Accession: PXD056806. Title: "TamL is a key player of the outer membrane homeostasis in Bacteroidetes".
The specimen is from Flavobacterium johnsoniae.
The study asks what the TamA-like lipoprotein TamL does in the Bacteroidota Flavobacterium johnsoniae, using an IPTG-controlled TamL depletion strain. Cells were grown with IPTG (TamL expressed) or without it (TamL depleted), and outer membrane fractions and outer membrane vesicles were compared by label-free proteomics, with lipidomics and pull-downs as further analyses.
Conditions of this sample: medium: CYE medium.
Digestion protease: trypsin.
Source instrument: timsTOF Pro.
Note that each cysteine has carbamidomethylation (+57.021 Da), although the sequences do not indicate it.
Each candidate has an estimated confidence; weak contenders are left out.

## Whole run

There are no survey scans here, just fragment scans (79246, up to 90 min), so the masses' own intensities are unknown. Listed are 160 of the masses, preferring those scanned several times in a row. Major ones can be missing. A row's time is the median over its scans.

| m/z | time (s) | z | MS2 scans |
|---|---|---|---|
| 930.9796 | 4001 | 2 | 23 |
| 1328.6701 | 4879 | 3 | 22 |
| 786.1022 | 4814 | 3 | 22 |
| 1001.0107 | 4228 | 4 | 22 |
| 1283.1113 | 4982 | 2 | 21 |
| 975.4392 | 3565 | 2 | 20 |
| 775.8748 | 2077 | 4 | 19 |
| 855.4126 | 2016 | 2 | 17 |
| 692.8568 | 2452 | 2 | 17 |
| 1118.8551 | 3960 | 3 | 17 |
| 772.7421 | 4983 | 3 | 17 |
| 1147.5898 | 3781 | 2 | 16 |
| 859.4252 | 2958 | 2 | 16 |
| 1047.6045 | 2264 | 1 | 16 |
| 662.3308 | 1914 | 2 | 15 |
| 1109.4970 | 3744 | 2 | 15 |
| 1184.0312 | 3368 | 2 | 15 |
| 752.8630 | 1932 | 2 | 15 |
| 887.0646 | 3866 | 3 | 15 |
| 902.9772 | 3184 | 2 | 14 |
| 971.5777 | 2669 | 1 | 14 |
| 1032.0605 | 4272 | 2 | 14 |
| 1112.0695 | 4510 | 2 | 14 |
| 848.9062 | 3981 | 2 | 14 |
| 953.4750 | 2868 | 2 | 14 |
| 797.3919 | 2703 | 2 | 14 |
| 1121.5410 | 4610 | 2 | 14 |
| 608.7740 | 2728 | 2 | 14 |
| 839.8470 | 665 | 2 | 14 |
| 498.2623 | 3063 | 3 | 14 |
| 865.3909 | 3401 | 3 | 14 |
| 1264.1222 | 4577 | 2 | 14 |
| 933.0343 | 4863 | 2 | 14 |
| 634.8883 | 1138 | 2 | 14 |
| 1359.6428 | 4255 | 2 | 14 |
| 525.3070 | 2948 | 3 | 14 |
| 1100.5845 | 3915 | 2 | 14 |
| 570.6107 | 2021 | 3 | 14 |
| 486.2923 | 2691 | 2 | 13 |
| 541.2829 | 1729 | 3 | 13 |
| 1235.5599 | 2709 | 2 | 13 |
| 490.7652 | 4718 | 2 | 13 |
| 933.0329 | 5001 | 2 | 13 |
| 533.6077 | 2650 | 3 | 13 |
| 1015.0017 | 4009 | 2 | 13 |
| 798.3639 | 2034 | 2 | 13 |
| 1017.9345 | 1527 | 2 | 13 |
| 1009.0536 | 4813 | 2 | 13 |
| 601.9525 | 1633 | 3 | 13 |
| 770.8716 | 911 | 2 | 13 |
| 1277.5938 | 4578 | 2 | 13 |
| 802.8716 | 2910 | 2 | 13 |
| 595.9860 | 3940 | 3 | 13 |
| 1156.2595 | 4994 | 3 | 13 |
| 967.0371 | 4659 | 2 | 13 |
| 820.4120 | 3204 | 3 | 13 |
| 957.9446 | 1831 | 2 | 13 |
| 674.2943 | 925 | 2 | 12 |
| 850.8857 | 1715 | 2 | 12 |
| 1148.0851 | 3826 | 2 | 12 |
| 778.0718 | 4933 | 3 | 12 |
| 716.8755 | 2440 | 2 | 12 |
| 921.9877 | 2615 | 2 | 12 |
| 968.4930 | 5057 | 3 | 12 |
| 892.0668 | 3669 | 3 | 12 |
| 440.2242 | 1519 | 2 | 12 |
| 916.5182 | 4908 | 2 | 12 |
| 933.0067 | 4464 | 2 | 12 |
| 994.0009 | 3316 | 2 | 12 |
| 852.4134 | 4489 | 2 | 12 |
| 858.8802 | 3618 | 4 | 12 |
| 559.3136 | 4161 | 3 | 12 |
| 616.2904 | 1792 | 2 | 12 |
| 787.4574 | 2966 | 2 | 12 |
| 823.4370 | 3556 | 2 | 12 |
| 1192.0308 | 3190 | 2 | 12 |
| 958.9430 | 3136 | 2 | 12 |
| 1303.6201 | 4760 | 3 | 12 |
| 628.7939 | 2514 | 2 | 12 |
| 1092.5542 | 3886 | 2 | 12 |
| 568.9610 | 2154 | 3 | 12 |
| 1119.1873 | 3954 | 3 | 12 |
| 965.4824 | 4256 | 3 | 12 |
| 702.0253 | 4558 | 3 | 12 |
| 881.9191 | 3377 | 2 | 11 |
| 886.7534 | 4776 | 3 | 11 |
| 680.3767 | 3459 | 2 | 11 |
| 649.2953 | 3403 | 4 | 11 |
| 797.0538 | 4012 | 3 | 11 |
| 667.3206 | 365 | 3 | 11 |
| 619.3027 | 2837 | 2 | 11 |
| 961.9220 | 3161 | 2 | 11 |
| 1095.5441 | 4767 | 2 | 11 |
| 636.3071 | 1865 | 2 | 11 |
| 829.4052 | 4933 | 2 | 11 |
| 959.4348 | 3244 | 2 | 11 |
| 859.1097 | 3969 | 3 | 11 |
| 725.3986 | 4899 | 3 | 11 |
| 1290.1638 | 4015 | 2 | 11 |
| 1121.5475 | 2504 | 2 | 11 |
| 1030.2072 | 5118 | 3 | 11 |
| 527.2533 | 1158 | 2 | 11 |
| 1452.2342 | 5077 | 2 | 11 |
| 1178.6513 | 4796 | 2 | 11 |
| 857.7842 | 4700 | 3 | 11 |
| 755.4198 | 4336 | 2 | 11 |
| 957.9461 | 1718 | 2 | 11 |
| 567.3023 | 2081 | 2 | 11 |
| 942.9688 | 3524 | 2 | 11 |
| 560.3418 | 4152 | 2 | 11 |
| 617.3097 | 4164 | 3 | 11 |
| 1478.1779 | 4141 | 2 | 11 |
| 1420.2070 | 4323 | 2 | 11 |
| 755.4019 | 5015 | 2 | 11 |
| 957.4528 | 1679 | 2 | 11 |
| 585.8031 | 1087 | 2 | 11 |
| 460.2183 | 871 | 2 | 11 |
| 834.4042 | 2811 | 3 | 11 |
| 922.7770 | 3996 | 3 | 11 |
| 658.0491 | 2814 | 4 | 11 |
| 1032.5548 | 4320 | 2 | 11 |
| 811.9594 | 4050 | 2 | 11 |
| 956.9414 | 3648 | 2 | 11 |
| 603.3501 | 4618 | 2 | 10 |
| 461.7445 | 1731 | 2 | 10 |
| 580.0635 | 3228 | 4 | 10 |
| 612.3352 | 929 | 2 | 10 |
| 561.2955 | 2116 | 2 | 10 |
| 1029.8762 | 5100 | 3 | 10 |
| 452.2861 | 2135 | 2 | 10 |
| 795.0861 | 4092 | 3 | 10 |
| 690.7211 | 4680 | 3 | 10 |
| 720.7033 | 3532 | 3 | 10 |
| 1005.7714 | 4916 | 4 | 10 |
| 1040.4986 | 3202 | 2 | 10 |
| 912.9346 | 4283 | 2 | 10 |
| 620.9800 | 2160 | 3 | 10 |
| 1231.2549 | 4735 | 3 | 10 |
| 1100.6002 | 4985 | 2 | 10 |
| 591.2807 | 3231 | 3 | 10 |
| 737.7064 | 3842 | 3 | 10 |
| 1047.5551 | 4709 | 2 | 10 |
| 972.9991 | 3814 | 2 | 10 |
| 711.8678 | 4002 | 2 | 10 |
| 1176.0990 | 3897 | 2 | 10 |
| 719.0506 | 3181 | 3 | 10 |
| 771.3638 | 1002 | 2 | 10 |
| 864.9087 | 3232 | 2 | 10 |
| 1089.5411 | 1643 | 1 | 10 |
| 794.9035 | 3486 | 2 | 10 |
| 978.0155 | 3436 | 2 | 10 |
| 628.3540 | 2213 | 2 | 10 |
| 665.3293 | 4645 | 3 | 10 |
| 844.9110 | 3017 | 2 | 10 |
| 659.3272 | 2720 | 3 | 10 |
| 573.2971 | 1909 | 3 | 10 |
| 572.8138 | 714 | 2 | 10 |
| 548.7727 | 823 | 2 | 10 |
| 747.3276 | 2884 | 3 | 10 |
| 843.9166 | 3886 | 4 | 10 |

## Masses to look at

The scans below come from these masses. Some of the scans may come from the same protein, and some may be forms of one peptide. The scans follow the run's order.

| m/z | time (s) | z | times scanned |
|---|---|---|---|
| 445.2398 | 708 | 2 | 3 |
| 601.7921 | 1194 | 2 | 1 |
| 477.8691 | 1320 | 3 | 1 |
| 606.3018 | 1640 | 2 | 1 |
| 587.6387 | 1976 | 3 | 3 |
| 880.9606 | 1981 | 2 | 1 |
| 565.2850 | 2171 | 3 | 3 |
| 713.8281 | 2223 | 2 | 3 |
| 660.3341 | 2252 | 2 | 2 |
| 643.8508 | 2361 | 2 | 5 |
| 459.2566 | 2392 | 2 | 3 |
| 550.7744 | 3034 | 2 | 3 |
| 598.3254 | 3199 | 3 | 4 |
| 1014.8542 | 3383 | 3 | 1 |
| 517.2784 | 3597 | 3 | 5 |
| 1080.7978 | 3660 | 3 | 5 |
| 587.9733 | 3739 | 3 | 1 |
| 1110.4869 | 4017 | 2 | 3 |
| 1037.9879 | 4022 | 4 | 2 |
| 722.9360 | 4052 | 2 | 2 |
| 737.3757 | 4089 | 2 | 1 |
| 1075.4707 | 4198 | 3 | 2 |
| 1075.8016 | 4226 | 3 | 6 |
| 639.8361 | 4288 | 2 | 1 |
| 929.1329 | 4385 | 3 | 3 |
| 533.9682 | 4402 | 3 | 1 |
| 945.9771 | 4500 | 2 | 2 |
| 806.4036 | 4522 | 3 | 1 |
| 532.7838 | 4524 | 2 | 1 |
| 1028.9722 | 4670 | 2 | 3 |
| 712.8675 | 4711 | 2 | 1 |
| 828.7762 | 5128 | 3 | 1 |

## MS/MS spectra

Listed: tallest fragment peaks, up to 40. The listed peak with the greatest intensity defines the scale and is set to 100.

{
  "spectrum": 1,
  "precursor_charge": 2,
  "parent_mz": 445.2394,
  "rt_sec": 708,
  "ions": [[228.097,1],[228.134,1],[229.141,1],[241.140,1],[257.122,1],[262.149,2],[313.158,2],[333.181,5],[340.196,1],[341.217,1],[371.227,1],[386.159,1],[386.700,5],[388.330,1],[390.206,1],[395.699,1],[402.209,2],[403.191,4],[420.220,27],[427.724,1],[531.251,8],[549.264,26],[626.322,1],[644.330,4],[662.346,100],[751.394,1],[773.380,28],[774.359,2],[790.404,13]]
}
Assignments:
m/z 228.13: b2
m/z 262.15: y2
m/z 341.22: b3
m/z 386.70: y7-H2O²⁺
m/z 402.21: y4-H2O
m/z 403.19: y4-NH3
m/z 420.22: y4
m/z 531.25: y5-H2O
m/z 549.26: y5
m/z 644.33: y6-H2O
m/z 662.35: y6
m/z 773.38: y7-NH3
m/z 790.40: y7
First choice: VQLESASR
Assignment confidence: 99%
Not ruled out: none

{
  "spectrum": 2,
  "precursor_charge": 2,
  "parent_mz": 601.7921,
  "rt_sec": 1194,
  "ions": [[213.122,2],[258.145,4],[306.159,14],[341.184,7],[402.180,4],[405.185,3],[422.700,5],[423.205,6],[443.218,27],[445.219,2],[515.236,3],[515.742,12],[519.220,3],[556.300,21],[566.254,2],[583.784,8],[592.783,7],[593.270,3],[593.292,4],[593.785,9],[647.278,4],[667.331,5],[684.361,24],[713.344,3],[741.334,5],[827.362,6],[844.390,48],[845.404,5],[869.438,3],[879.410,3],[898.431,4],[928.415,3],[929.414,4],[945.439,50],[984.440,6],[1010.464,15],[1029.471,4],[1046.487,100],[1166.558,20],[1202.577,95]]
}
Assignments:
m/z 258.15: b3
m/z 306.16: y2
m/z 341.18: b4-H2O
m/z 402.18: int(CQL)
m/z 422.70: y6²⁺
m/z 443.22: y3
m/z 515.24: y8-NH3²⁺
m/z 519.22: b5
m/z 556.30: y4
m/z 592.78: precursor-H2O²⁺
m/z 647.28: b6
m/z 667.33: y5-NH3
m/z 684.36: y5
m/z 827.36: y6-NH3
m/z 844.39: y6
m/z 879.41: b8-H2O
m/z 928.42: y7-NH3
m/z 929.41: y7-NH3 isotope
m/z 945.44: y7
m/z 1046.49: y8
m/z 1202.58: precursor
First choice: GVTTCQLHMR
Assignment confidence: 99%
Not ruled out: none

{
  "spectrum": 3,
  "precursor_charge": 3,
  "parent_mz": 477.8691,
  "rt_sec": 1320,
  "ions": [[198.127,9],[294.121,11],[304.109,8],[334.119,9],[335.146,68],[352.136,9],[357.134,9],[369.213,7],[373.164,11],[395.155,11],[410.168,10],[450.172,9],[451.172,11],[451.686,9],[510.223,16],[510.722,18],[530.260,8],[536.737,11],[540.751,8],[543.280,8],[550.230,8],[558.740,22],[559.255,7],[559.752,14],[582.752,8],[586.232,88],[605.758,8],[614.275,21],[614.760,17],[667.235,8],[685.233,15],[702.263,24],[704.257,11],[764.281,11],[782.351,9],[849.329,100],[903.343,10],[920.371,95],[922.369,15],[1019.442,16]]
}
Assignments:
m/z 294.12: y4²⁺
m/z 335.15: y2
m/z 395.16: b4-H2O
m/z 450.17: y3
m/z 451.69: y7-H2O²⁺
m/z 510.22: y8²⁺
m/z 510.72: y8²⁺ isotope
m/z 530.26: int(PVAFD)
m/z 550.23: y9-NH3²⁺
m/z 558.74: y9²⁺
m/z 614.28: y10-H2O²⁺
m/z 614.76: y10-NH3²⁺
m/z 685.23: y5-NH3
m/z 702.26: y5
m/z 849.33: y6
m/z 903.34: y7-NH3
m/z 920.37: y7
m/z 1019.44: y8
First choice: GEEPVAFDHDCR
Assignment confidence: 99%
Not ruled out: none

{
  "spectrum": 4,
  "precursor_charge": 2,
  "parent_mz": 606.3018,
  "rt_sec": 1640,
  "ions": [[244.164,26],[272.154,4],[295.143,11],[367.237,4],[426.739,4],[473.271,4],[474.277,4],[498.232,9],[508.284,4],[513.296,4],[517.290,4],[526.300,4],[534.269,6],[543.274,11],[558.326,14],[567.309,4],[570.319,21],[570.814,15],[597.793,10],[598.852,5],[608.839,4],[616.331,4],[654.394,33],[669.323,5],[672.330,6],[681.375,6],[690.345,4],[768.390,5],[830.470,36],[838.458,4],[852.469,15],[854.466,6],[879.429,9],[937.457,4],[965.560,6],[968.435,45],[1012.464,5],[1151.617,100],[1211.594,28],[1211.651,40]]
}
Assignments:
m/z 244.16: y2
m/z 543.27: b5
m/z 597.79: precursor-NH3²⁺
m/z 669.32: y5
m/z 672.33: b6-H2O
m/z 690.35: b6
m/z 768.39: y6
m/z 968.44: b8
m/z 1012.46: y8
m/z 1211.59: precursor
First choice: KAEDVFYDPK
Assignment confidence: 99%
Not ruled out: none

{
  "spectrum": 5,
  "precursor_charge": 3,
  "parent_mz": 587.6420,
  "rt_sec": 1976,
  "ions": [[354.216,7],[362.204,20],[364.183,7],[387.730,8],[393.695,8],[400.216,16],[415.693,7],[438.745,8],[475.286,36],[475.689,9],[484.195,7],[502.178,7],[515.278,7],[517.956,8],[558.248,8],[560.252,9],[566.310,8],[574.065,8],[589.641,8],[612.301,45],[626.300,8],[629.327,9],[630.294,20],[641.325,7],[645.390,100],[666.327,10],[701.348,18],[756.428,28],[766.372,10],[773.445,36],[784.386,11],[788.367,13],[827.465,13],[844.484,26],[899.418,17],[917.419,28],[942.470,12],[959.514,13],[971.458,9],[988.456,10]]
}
Assignments:
m/z 362.20: y3
m/z 400.22: b4
m/z 475.29: y4
m/z 566.31: y11²⁺
m/z 612.30: b6-H2O
m/z 645.39: y6
m/z 701.35: b7
m/z 756.43: y7-NH3
m/z 773.45: y7
m/z 784.39: b8-H2O
m/z 827.47: y8-NH3
m/z 844.48: y8
m/z 899.42: b9-H2O
m/z 917.42: b9
m/z 959.51: y9
m/z 988.46: b10
First choice: EAKAETATDAQGLLSQK
Assignment confidence: 99%
Not ruled out: none

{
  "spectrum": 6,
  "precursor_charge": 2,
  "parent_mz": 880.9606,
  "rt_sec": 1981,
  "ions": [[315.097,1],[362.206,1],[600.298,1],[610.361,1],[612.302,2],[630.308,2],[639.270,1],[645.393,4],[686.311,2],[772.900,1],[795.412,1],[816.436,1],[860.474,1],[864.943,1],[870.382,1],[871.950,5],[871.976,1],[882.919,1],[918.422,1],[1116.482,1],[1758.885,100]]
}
Assignments:
m/z 362.21: y3
m/z 612.30: b6-H2O
m/z 630.31: b6
m/z 645.39: y6
m/z 816.44: y16²⁺
m/z 871.95: precursor-H2O²⁺
First choice: EAKAETATDAQGLLSQK
Assignment confidence: 90%
Not ruled out: none

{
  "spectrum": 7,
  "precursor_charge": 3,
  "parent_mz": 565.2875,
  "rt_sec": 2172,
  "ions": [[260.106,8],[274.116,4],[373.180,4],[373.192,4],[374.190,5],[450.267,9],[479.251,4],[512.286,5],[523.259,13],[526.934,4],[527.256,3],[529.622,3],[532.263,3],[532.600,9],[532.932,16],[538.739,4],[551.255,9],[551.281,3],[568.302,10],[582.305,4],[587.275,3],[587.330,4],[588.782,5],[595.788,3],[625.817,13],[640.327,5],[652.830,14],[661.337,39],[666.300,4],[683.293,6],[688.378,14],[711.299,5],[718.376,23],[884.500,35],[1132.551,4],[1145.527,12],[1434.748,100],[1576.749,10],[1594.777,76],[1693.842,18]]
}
Assignments:
m/z 260.11: b2
m/z 373.19: b3
m/z 450.27: y4
m/z 532.26: y14³⁺
m/z 568.30: y10²⁺
m/z 582.31: int(PVTHF)
m/z 587.33: y5
m/z 625.82: y11²⁺
m/z 661.34: y12²⁺
m/z 688.38: y6
m/z 884.50: y8
m/z 1434.75: y13
m/z 1594.78: y14
m/z 1693.84: precursor
First choice: VCLADNHPVTHFGVK
Assignment confidence: 99%
Not ruled out: none

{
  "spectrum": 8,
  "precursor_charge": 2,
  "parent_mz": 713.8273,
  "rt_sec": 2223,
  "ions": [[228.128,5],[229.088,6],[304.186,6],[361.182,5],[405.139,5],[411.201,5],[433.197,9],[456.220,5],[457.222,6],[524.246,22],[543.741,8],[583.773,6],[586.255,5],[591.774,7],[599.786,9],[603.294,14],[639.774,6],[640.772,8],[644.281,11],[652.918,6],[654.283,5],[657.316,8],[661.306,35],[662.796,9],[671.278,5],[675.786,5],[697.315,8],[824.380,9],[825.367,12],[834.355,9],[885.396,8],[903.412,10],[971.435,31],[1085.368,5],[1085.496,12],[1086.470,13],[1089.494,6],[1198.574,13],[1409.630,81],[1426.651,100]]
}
Assignments:
m/z 361.18: y3
m/z 456.22: b4
m/z 524.25: y4
m/z 586.26: b5-NH3
m/z 599.79: y9²⁺
m/z 603.29: b5
m/z 644.28: y5-NH3
m/z 661.31: y5
m/z 824.38: y6
m/z 885.40: b7-H2O
m/z 903.41: b7
m/z 971.44: y7
m/z 1085.50: y8
m/z 1198.57: y9
m/z 1426.65: precursor
First choice: NNLNFYHYGER
Assignment confidence: 99%
Not ruled out: none

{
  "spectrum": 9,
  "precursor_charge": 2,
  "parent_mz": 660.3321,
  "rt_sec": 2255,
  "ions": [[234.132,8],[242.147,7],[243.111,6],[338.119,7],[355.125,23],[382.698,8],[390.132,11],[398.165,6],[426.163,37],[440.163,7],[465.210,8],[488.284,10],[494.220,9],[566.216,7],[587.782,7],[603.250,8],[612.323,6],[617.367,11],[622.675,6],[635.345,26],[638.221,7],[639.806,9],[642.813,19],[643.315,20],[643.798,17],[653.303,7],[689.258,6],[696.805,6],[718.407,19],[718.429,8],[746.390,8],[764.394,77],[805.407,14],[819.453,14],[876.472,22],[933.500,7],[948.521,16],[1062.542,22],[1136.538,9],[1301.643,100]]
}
Assignments:
m/z 355.13: b3-NH3
m/z 382.70: y6²⁺
m/z 426.16: b4-NH3
m/z 488.28: y4
m/z 587.78: y10-NH3²⁺
m/z 635.35: y5
m/z 746.39: y6-H2O
m/z 764.39: y6
m/z 948.52: y8
m/z 1062.54: y9
First choice: QENAIEFNQVK
Assignment confidence: 99%
Not ruled out: none

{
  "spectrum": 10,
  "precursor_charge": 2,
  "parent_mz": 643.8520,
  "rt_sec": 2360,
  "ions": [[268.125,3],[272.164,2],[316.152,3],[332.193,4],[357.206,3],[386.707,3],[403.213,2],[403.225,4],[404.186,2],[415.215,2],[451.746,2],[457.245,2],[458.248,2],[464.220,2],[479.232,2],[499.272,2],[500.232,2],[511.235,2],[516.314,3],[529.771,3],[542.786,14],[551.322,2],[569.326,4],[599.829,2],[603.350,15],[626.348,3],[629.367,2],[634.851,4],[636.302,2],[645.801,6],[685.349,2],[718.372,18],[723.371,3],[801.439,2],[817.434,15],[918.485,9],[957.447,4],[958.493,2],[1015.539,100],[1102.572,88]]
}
Assignments:
m/z 272.16: b3
m/z 316.15: int(TVD)
m/z 332.19: y3
m/z 403.23: y4
m/z 415.22: int(VDSI)
m/z 499.27: y10-H2O²⁺
m/z 500.23: int(PTVDS)
m/z 516.31: y5
m/z 542.79: y11-H2O²⁺
m/z 551.32: b6-H2O
m/z 569.33: b6
m/z 603.35: y6
m/z 634.85: precursor-H2O²⁺
m/z 718.37: y7
m/z 817.43: y8
m/z 918.49: y9
m/z 1015.54: y10
m/z 1102.57: y11
First choice: AISPTVDSIAGQK
Assignment confidence: 99%
Not ruled out: none

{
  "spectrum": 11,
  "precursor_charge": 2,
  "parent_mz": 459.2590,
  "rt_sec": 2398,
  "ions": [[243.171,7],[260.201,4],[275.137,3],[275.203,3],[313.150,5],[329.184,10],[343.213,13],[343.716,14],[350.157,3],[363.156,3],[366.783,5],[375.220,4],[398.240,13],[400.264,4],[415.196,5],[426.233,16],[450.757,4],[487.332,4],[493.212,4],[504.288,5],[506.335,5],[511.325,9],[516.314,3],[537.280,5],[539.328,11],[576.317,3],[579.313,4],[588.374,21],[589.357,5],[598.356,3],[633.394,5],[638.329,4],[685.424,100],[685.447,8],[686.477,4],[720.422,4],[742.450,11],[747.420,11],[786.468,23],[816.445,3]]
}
Assignments:
m/z 243.17: y2-NH3
m/z 260.20: y2
m/z 313.15: int(PTN)
m/z 329.18: int(TNI)
m/z 343.21: y6²⁺
m/z 426.23: int(PTNI)
m/z 487.33: y4
m/z 588.37: y5
m/z 685.42: y6
m/z 786.47: y7
First choice: MTPTNILK
Assignment confidence: 99%
Not ruled out: none

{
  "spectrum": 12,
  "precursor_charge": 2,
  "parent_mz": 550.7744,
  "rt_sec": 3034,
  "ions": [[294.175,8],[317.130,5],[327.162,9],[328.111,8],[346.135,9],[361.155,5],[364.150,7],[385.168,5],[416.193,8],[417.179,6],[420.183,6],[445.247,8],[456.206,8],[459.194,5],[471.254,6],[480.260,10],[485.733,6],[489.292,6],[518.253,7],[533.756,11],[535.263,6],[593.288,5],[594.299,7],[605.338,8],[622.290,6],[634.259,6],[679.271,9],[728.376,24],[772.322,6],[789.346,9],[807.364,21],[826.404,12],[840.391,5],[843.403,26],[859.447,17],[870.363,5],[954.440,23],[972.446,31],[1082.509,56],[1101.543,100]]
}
Assignments:
m/z 364.15: int(DTF)
m/z 456.21: b4-H2O
m/z 480.26: y3
m/z 728.38: y5
m/z 807.36: b6
m/z 843.40: y6
m/z 954.44: b7
m/z 972.45: y7
First choice: KEDTFWFK
Assignment confidence: 99%
Not ruled out: none

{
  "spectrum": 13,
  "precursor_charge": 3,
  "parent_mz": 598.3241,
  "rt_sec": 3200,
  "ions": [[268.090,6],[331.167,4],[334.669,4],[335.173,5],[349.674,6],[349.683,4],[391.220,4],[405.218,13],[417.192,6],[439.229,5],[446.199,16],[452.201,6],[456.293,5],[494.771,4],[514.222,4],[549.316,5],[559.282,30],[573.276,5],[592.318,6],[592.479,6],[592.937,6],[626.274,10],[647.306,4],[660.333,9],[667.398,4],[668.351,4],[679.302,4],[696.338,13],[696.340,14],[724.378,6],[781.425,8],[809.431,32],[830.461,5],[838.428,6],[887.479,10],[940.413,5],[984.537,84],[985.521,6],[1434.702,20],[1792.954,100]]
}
Assignments:
m/z 331.17: b3
m/z 405.22: b7²⁺
m/z 446.20: b4
m/z 549.32: y10²⁺
m/z 559.28: b5
m/z 592.32: precursor-H2O³⁺
m/z 626.27: int(PGVQED)
m/z 660.33: b12²⁺
m/z 668.35: a6
m/z 696.34: b6
m/z 809.43: b7
m/z 830.46: y7
m/z 887.48: y8
m/z 984.54: y9
m/z 1434.70: b13
m/z 1792.95: precursor
First choice: SRSDIHLPGVQEDLVK
Assignment confidence: 99%
Not ruled out: none

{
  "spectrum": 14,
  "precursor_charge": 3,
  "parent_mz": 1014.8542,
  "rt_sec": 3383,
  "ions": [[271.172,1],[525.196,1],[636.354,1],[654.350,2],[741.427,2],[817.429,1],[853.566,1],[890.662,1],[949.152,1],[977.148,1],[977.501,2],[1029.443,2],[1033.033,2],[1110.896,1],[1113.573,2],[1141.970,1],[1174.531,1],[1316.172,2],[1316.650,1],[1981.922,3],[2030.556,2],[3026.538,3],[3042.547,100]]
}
Assignments:
m/z 271.17: a3
m/z 636.35: y11²⁺
m/z 654.35: b6
m/z 741.43: y13²⁺
m/z 817.43: b7
m/z 1113.57: y21²⁺
m/z 1316.17: y24²⁺
First choice: IGQLNQYTGDNQATGPITINPNKQSEIK
Assignment confidence: 60%
Not ruled out: none

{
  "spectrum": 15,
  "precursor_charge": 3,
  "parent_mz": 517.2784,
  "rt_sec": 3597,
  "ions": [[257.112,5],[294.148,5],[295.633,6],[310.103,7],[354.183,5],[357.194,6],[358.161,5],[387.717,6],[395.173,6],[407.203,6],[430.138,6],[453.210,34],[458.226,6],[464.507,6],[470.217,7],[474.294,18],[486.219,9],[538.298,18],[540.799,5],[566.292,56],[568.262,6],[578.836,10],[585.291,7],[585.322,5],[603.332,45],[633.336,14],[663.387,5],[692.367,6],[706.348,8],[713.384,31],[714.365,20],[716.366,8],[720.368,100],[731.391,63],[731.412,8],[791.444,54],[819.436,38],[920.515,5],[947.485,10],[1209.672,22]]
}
Assignments:
m/z 357.19: y6-H2O²⁺
m/z 358.16: int(EDL)
m/z 453.21: b4
m/z 474.29: y4
m/z 486.22: int(QEDL)
m/z 538.30: a5
m/z 540.80: y10-NH3²⁺
m/z 566.29: b5
m/z 585.32: y5-H2O
m/z 603.33: y5
m/z 692.37: a7
m/z 713.38: y6-H2O
m/z 714.37: y6-NH3
m/z 720.37: b7
m/z 731.39: y6
m/z 791.44: a8
m/z 819.44: b8
m/z 947.49: b9
First choice: SDIHLPGVQEDLVK
Assignment confidence: 90%
Not ruled out: none

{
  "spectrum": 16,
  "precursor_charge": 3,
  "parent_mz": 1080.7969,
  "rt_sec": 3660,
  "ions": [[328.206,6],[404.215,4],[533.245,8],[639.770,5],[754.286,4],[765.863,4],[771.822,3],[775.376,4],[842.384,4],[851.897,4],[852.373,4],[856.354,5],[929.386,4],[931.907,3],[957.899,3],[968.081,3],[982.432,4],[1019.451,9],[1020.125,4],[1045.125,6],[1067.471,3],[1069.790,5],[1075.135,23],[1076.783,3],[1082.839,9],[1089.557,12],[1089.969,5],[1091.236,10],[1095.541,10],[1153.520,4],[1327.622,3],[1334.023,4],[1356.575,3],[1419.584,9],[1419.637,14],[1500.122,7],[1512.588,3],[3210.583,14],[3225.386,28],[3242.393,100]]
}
Assignments:
m/z 533.25: y4
m/z 639.77: y11²⁺
m/z 765.86: b13²⁺
m/z 775.38: y6
m/z 842.38: b15-H2O²⁺
m/z 929.39: y16²⁺
m/z 957.90: y17²⁺
m/z 1067.47: b9-NH3
m/z 1075.14: precursor-NH3³⁺
m/z 1153.52: b21²⁺
First choice: VLNM[Oxidation]VHQMDLEGFGNCTNTGACEIECPK
Assignment confidence: 50%
Not ruled out: VLNMVHQM[Oxidation]DLEGFGNCTNTGACEIECPK (confidence 40%)

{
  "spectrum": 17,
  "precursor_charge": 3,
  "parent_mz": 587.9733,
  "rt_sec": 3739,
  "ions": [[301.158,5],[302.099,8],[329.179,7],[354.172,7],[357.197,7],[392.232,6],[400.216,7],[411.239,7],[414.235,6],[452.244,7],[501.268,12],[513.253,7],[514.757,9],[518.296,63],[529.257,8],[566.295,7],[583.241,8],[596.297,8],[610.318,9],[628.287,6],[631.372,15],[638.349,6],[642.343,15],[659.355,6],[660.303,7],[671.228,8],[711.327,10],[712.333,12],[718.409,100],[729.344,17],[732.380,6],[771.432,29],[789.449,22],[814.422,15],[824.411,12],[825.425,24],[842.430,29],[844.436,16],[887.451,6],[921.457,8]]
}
Assignments:
m/z 302.10: int(DGE)
m/z 329.18: b3
m/z 400.22: int(KVDG)
m/z 414.24: int(AKVD)
m/z 501.27: y5-NH3
m/z 518.30: y5
m/z 610.32: y12²⁺
m/z 631.37: y6
m/z 711.33: b7-H2O
m/z 718.41: y7
m/z 729.34: b7
m/z 771.43: y8-H2O
m/z 789.45: y8
m/z 824.41: b8-H2O
m/z 842.43: b8
First choice: EAKVDGELMASLGNSIK
Assignment confidence: 99%
Not ruled out: none

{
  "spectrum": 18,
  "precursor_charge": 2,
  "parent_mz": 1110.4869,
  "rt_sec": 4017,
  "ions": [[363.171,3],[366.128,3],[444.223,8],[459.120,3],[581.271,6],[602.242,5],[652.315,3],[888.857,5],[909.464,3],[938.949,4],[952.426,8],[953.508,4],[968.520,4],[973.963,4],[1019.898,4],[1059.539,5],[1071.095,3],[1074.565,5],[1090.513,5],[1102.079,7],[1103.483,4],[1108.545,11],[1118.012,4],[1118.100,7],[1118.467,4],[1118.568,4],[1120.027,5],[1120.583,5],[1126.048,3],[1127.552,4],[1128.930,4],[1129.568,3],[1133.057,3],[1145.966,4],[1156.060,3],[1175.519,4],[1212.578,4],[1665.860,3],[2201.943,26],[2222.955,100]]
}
Assignments:
m/z 444.22: y4
m/z 581.27: y5
m/z 652.32: y6
m/z 952.43: y9
m/z 1212.58: y11
First choice: EGICGMCSLFINGEAHGPDR
Assignment confidence: 90%
Not ruled out: none

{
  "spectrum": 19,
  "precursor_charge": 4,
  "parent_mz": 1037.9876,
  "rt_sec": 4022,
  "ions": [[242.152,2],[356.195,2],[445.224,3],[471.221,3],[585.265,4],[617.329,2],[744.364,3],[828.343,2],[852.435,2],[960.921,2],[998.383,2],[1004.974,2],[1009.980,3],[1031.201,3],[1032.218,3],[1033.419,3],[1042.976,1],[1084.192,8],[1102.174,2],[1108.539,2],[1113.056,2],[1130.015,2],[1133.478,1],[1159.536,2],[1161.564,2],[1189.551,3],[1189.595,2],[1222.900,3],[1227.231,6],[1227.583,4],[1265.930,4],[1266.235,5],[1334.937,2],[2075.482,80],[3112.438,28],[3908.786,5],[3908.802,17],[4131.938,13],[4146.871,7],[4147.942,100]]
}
Assignments:
m/z 242.15: b2
m/z 356.20: b3
m/z 471.22: b4
m/z 585.27: b5
m/z 617.33: y6
m/z 744.36: y20³⁺
m/z 828.34: b7
m/z 1084.19: y29³⁺
m/z 1159.54: y21²⁺
First choice: IQNDNNEANLIDNTYVSQQQESHASVHTFSFGGNLTR
Assignment confidence: 90%
Not ruled out: none

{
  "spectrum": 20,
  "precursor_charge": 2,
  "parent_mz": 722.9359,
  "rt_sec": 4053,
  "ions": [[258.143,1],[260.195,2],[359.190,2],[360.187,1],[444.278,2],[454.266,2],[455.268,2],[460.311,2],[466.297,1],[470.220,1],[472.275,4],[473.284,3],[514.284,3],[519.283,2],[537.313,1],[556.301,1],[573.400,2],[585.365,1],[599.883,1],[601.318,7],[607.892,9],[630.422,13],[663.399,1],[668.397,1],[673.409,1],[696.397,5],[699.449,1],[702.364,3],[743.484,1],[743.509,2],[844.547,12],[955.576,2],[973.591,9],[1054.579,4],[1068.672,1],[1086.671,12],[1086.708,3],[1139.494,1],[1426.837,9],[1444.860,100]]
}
Assignments:
m/z 258.14: int(GLS)
m/z 260.20: y2
m/z 359.19: b3
m/z 444.28: a4
m/z 454.27: b4-H2O
m/z 460.31: y4
m/z 472.28: b4
m/z 573.40: y5
m/z 601.32: b5
m/z 607.89: y11²⁺
m/z 630.42: y6
m/z 663.40: y12-H2O²⁺
m/z 702.36: b6
m/z 743.51: y7
m/z 844.55: y8
m/z 955.58: y9-H2O
m/z 973.59: y9
m/z 1054.58: b10-H2O
m/z 1068.67: y10-H2O
m/z 1086.67: y10
m/z 1444.86: precursor
First choice: TEKLETLGLSIIK
Assignment confidence: 99%
Not ruled out: none

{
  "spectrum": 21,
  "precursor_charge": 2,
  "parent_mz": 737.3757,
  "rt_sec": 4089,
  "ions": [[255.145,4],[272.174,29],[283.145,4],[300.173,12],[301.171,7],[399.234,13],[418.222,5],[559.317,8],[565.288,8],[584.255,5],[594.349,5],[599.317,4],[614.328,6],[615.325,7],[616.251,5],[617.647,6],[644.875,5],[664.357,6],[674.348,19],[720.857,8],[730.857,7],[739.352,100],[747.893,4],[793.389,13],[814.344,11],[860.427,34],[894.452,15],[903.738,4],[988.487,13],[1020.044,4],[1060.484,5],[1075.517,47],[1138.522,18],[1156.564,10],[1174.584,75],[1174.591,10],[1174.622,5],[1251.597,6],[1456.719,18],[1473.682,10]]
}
Assignments:
m/z 272.17: a2
m/z 300.17: b2
m/z 399.23: b3
m/z 559.32: y5
m/z 614.33: b5
m/z 674.35: y6
m/z 860.43: y7
m/z 988.49: y8
m/z 1075.52: y9
m/z 1156.56: y10-H2O
m/z 1174.58: y10
First choice: WIVSQWDGLQNK
Assignment confidence: 99%
Not ruled out: none

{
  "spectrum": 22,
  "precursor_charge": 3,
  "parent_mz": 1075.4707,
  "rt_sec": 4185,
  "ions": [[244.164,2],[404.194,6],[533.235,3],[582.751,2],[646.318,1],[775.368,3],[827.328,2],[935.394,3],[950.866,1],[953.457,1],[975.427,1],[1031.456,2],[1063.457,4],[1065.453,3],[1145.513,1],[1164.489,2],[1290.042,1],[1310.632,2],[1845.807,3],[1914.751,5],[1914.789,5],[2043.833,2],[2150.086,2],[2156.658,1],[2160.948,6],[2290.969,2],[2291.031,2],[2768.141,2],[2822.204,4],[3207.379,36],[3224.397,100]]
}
Assignments:
m/z 244.16: y2
m/z 404.19: y3
m/z 533.24: y4
m/z 582.75: y10²⁺
m/z 646.32: y5
m/z 775.37: y6
m/z 827.33: y14²⁺
m/z 935.39: y7
m/z 953.46: b8
m/z 1063.46: y9
m/z 1145.51: b21²⁺
m/z 1164.49: y10
m/z 1290.04: b23²⁺
m/z 1310.63: b11
m/z 1845.81: b16
m/z 1914.79: y17
m/z 2043.83: y18
m/z 3224.40: precursor
First choice: VLNMVHQMDLEGFGNCTNTGACEIECPK
Assignment confidence: 90%
Not ruled out: none

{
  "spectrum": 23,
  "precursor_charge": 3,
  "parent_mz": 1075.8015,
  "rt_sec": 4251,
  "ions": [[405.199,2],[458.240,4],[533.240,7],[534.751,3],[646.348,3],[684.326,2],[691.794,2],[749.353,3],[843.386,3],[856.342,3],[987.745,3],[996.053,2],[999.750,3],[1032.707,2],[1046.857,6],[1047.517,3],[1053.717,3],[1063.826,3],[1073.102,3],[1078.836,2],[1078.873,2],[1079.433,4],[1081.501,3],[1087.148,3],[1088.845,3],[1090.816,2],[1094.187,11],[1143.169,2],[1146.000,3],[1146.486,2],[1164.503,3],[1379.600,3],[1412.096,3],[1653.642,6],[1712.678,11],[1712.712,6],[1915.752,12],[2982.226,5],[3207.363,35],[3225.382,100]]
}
Relative to scan 22, the neutral mass is about 0.99 Da heavier. The peaks in common include that scan's y4 and y10. Moved by the same mass, divided by the ion's charge: scan 22's b21²⁺ to 1146.00, y17 to 1915.75.
Assignments:
m/z 458.24: b4
m/z 533.24: y4
m/z 534.75: b9²⁺
m/z 684.33: b12²⁺
m/z 749.35: b13-NH3²⁺
m/z 856.34: y15²⁺
m/z 1079.43: y19²⁺
m/z 1146.00: b21²⁺
m/z 1146.49: y10-H2O
m/z 1164.50: y10
m/z 1379.60: y12
m/z 1915.75: y17
m/z 2982.23: b26
m/z 3225.38: precursor
First choice: VLNMVHQMDLEGFGN[Deamidated]CTNTGACEIECPK
Assignment confidence: 55%
Not ruled out: VLNMVHQMDLEGFGNCTN[Deamidated]TGACEIECPK (confidence 25%); VLNMVHQMDLEGFGNCTNTGACEIECPK via the M+1 peak (confidence 10%)

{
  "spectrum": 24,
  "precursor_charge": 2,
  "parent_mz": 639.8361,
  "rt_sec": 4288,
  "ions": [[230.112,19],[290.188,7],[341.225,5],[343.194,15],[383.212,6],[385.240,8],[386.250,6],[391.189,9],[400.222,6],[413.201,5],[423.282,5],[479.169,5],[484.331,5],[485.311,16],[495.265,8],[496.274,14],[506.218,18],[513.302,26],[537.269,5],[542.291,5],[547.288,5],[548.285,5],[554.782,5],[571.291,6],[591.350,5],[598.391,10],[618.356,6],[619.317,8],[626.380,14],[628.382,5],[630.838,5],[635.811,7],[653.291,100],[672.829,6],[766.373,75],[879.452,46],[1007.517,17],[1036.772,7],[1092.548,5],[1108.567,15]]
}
Assignments: nothing assigned
First choice: no peptide assigned

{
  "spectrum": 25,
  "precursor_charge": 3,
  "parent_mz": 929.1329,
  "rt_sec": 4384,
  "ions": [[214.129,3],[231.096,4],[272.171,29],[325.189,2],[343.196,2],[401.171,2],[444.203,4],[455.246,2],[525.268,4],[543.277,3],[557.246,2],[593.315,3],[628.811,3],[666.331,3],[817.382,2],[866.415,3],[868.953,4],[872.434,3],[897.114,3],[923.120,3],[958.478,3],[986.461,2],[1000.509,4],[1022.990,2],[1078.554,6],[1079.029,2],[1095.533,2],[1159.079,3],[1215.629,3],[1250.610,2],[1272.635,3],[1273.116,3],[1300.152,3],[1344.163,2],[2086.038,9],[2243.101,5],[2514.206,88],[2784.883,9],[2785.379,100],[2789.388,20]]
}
Assignments:
m/z 231.10: int(TE)
m/z 272.17: y2
m/z 325.19: b4-H2O
m/z 343.20: b4
m/z 525.27: b6-H2O
m/z 543.28: b6
m/z 593.32: y10²⁺
m/z 923.12: precursor-H2O³⁺
m/z 958.48: b11
m/z 1078.55: y19²⁺
m/z 1095.53: b12
m/z 1272.64: y23²⁺
m/z 2243.10: b22
m/z 2514.21: b24
m/z 2785.38: precursor
First choice: VAATEASASGIHWTFAPMVDISRDPR
Assignment confidence: 90%
Not ruled out: none

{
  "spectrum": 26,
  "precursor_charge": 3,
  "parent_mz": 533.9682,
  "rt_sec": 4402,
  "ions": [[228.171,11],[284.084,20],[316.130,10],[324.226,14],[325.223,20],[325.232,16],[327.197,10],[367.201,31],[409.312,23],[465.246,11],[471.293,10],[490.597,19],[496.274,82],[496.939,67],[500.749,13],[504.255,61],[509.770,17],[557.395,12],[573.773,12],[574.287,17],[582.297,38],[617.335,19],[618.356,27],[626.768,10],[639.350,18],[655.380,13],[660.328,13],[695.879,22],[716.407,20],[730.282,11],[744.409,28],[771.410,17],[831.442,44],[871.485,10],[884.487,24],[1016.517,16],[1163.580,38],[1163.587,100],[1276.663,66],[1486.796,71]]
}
Assignments:
m/z 324.23: b3
m/z 367.20: y3
m/z 465.25: int(DVIH)
m/z 471.29: int(PLLF)
m/z 496.27: y13³⁺
m/z 504.26: y4
m/z 573.77: y10-NH3²⁺
m/z 582.30: y10²⁺
m/z 617.34: y5
m/z 716.41: y6
m/z 831.44: y7
m/z 884.49: b8
m/z 1016.52: y9
m/z 1163.59: y10
m/z 1276.66: y11
m/z 1486.80: y13
First choice: IPLLFGQDVIHGYK
Assignment confidence: 99%
Not ruled out: none

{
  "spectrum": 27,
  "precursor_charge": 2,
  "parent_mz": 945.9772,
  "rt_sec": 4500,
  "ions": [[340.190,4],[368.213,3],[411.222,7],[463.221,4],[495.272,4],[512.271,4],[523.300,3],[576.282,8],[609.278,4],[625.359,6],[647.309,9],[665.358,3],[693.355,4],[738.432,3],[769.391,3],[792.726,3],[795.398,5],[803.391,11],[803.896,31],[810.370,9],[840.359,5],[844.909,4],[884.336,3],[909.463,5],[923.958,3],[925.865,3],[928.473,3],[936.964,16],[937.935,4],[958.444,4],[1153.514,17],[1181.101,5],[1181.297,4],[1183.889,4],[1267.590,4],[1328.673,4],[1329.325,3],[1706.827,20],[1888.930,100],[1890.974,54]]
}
Assignments:
m/z 463.22: int(EVYA)
m/z 512.27: b5
m/z 576.28: y5
m/z 625.36: b6
m/z 647.31: y6
m/z 738.43: b7
m/z 803.39: y14²⁺
m/z 810.37: y7
m/z 844.91: y15-H2O²⁺
m/z 936.96: precursor-H2O²⁺
m/z 1153.51: y10
m/z 1706.83: y15
First choice: IATPELIDEVYATANDR
Assignment confidence: 99%
Not ruled out: none

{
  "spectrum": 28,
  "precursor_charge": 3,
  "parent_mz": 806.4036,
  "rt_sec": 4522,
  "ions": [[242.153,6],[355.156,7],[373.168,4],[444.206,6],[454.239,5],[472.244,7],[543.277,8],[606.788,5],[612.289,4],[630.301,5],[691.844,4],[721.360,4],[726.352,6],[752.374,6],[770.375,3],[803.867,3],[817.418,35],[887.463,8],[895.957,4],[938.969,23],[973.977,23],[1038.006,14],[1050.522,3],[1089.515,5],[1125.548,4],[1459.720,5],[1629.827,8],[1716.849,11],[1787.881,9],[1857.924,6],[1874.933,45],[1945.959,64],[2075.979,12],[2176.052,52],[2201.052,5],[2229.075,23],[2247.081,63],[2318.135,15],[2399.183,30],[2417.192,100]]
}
Assignments:
m/z 242.15: b3
m/z 472.24: b5
m/z 543.28: b6
m/z 612.29: b7-H2O
m/z 630.30: b7
m/z 691.84: b14²⁺
m/z 721.36: y12-H2O²⁺
m/z 770.38: b9-H2O
m/z 817.42: y7
m/z 1038.01: y19²⁺
m/z 1459.72: y12
m/z 1629.83: y14
m/z 1716.85: y15
m/z 1787.88: y16
m/z 1857.92: y17-NH3
m/z 1874.93: y17
m/z 1945.96: y18
m/z 2176.05: y20
m/z 2229.08: y21-H2O
m/z 2247.08: y21
m/z 2318.14: y22
m/z 2417.19: precursor
First choice: VAATEASASGIHWTFAPMVDISR
Assignment confidence: 99%
Not ruled out: none

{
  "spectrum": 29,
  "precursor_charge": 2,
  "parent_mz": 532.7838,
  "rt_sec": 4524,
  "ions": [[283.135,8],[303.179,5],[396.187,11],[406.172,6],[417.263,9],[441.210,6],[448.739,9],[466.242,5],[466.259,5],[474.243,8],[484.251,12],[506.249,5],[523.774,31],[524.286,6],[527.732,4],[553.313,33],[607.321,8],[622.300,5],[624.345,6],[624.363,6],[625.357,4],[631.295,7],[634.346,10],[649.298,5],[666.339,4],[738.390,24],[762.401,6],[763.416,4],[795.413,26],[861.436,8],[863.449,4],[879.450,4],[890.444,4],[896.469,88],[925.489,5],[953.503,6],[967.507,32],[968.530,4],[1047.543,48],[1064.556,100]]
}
Assignments:
m/z 303.18: y2
m/z 441.21: b5
m/z 448.74: y8²⁺
m/z 484.25: y9²⁺
m/z 523.77: precursor-H2O²⁺
m/z 553.31: y4
m/z 607.32: y5-NH3
m/z 624.36: y5
m/z 631.30: b7-H2O
m/z 649.30: b7
m/z 738.39: y6
m/z 762.40: b8
m/z 795.41: y7
m/z 879.45: y8-NH3
m/z 890.44: b9
m/z 896.47: y8
m/z 967.51: y9
m/z 1064.56: precursor
First choice: PATGNAHLQR
Assignment confidence: 99%
Not ruled out: none

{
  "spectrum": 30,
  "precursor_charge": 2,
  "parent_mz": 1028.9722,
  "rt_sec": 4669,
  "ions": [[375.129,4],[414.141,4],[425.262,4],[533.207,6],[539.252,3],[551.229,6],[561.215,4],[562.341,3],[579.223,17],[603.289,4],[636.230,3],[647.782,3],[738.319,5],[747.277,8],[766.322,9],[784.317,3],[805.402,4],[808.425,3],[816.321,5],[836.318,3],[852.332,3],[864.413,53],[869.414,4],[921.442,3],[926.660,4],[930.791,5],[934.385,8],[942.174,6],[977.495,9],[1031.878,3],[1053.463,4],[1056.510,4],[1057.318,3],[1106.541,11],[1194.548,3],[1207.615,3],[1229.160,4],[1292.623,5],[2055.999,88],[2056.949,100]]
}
Assignments:
m/z 375.13: b3
m/z 414.14: b4-H2O
m/z 539.25: y4
m/z 551.23: a5
m/z 561.22: b5-H2O
m/z 579.22: b5
m/z 747.28: b6-H2O
m/z 852.33: b7
m/z 864.41: y7
m/z 934.39: b8-NH3
m/z 977.50: y8
m/z 1106.54: y9
m/z 1292.62: y11
First choice: ENMGFWSVELPEVDYNK
Assignment confidence: 99%
Not ruled out: none

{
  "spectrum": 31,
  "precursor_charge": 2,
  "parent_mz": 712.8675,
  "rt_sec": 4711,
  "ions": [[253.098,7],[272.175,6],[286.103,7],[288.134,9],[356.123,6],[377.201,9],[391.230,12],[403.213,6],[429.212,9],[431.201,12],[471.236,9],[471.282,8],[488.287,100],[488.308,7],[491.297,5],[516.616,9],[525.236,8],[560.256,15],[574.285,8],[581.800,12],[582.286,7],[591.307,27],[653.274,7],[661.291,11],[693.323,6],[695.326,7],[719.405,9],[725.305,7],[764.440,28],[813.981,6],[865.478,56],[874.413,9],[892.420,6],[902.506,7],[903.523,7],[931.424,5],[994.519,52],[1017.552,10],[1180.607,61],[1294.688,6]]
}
Assignments:
m/z 391.23: y3
m/z 403.21: a3
m/z 429.21: int(LWE)
m/z 488.29: y4
m/z 560.26: b4
m/z 581.80: y9-H2O²⁺
m/z 582.29: y9-NH3²⁺
m/z 661.29: b5
m/z 764.44: y6
m/z 865.48: y7
m/z 994.52: y8
m/z 1180.61: y9
First choice: MLWETYLPPFK
Assignment confidence: 99%
Not ruled out: none

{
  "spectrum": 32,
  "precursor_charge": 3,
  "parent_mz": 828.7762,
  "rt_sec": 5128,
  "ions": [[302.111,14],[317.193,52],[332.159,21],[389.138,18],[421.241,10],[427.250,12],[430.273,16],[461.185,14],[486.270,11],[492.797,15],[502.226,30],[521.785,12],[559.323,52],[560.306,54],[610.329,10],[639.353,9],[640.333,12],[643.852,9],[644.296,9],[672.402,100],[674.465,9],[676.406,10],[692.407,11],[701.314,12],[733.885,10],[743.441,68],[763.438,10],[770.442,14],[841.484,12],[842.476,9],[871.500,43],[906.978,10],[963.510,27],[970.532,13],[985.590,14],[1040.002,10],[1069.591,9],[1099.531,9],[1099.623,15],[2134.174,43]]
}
Assignments:
m/z 302.11: int(WD)
m/z 317.19: y3
m/z 332.16: b3-H2O
m/z 427.25: y8-H2O²⁺
m/z 430.27: y4
m/z 492.80: y9²⁺
m/z 502.23: int(SWDL)
m/z 559.32: y5
m/z 560.31: b5
m/z 639.35: b6-H2O
m/z 672.40: y6
m/z 743.44: y7
m/z 770.44: b7
m/z 841.48: b8
m/z 871.50: y8
m/z 970.53: b9
m/z 1099.62: y10
First choice: TTFPLPLAEAASWDLQAIELAAR
Assignment confidence: 99%
Not ruled out: none

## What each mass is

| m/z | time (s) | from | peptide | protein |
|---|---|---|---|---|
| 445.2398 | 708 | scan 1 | VQLESASR | gldL |
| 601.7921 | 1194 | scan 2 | GVTTCQLHMR | Succinate dehydrogenase / fumarate reductase iron-sulfur subunit (A0A1M6NXJ4) |
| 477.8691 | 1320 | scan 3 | GEEPVAFDHDCR | Succinate dehydrogenase / fumarate reductase iron-sulfur subunit (A0A1M6NXJ4) |
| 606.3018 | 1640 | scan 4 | KAEDVFYDPK | Pimeloyl-ACP methyl ester carboxylesterase (A0A1M5FTS3) |
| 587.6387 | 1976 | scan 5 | EAKAETATDAQGLLSQK | gldL |
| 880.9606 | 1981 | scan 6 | EAKAETATDAQGLLSQK | gldL |
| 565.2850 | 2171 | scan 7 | VCLADNHPVTHFGVK | Two component transcriptional regulator, LuxR family (A0A1M5FV01) |
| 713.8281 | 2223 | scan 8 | NNLNFYHYGER | Iron-regulated ABC transporter permease protein SufD (A0A1M5H9W3) |
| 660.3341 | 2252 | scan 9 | QENAIEFNQVK | Iron-regulated ABC transporter permease protein SufD (A0A1M5H9W3) |
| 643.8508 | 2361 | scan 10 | AISPTVDSIAGQK | gldL |
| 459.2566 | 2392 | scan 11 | MTPTNILK | Threonine/homoserine/homoserine lactone efflux protein (A0A1M5HMX6) |
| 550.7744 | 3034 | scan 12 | KEDTFWFK | Membrane-associated protein (A0A1M5GND9) |
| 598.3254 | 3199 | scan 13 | SRSDIHLPGVQEDLVK | Periplasmic beta-glucosidase (A0A1M5GDM2) |
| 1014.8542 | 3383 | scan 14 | IGQLNQYTGDNQATGPITINPNKQSEIK (uncertain) | Periplasmic beta-glucosidase (A0A1M5GDM2), if the peptide is right |
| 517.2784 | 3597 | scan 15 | SDIHLPGVQEDLVK | Periplasmic beta-glucosidase (A0A1M5GDM2) |
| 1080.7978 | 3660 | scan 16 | VLNM[Oxidation]VHQMDLEGFGNCTNTGACEIECPK (site uncertain) | Succinate dehydrogenase / fumarate reductase iron-sulfur subunit (A0A1M6NXJ4) |
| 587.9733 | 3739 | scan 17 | EAKVDGELMASLGNSIK | gldL |
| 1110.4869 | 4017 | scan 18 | EGICGMCSLFINGEAHGPDR | Succinate dehydrogenase / fumarate reductase iron-sulfur subunit (A0A1M6NXJ4) |
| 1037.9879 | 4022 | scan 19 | IQNDNNEANLIDNTYVSQQQESHASVHTFSFGGNLTR | Iron-regulated ABC transporter permease protein SufD (A0A1M5H9W3) |
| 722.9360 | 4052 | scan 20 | TEKLETLGLSIIK | Two component transcriptional regulator, LuxR family (A0A1M5FV01) |
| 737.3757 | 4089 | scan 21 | WIVSQWDGLQNK | Periplasmic beta-glucosidase (A0A1M5GDM2) |
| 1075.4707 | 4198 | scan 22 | VLNMVHQMDLEGFGNCTNTGACEIECPK | Succinate dehydrogenase / fumarate reductase iron-sulfur subunit (A0A1M6NXJ4) |
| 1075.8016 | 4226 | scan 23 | VLNMVHQMDLEGFGN[Deamidated]CTNTGACEIECPK (modification uncertain) | Succinate dehydrogenase / fumarate reductase iron-sulfur subunit (A0A1M6NXJ4) |
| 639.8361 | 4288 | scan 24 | unlabelled | - |
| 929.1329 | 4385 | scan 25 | VAATEASASGIHWTFAPMVDISRDPR | Periplasmic beta-glucosidase (A0A1M5GDM2) |
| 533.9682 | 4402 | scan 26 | IPLLFGQDVIHGYK | Periplasmic beta-glucosidase (A0A1M5GDM2) |
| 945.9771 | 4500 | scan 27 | IATPELIDEVYATANDR | Pimeloyl-ACP methyl ester carboxylesterase (A0A1M5FTS3) |
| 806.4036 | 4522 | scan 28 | VAATEASASGIHWTFAPMVDISR | Periplasmic beta-glucosidase (A0A1M5GDM2) |
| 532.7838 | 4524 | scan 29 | PATGNAHLQR | Periplasmic beta-glucosidase (A0A1M5GDM2) |
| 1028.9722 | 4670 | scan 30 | ENMGFWSVELPEVDYNK | Periplasmic beta-glucosidase (A0A1M5GDM2) |
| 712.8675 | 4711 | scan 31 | MLWETYLPPFK | Periplasmic beta-glucosidase (A0A1M5GDM2) |
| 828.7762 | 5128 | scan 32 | TTFPLPLAEAASWDLQAIELAAR | Periplasmic beta-glucosidase (A0A1M5GDM2) |

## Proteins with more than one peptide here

- Scans 1, 5, 6, 10 and 17: 4 peptides of GldL (gldL, Q5EGM4). These scans cover residues 83-99, 106-122, 130-142 and 164-171 of its 215 residues.
- Scans 2, 3, 16, 18, 22 and 23: 4 peptides of Succinate dehydrogenase / fumarate reductase iron-sulfur subunit (SAMN05444388_109144, A0A1M6NXJ4). These scans cover residues 48-89 and 200-227 of its 248 residues.
- Scans 4 and 27: 2 peptides of Pimeloyl-ACP methyl ester carboxylesterase (SAMN05444388_10199, A0A1M5FTS3). These scans cover residues 140-166 of its 254 residues.
- Scans 7 and 20: 2 peptides of Two component transcriptional regulator, LuxR family (SAMN05444388_101114, A0A1M5FV01). These scans cover residues 4-18 and 105-117 of its 209 residues.
- Scans 8, 9 and 19: 3 peptides of Iron-regulated ABC transporter permease protein SufD (SAMN05444388_101762, A0A1M5H9W3). These scans cover residues 67-77 and 230-277 of its 438 residues.
- Scans 13, 15, 21, 25, 26, 28, 29, 30, 31 and 32: 10 peptides of Periplasmic beta-glucosidase (SAMN05444388_101366, A0A1M5GDM2). These scans cover residues 97-159, 224-234, 255-264, 416-444 and 496-511 of its 743 residues. Scan 14 may belong here too.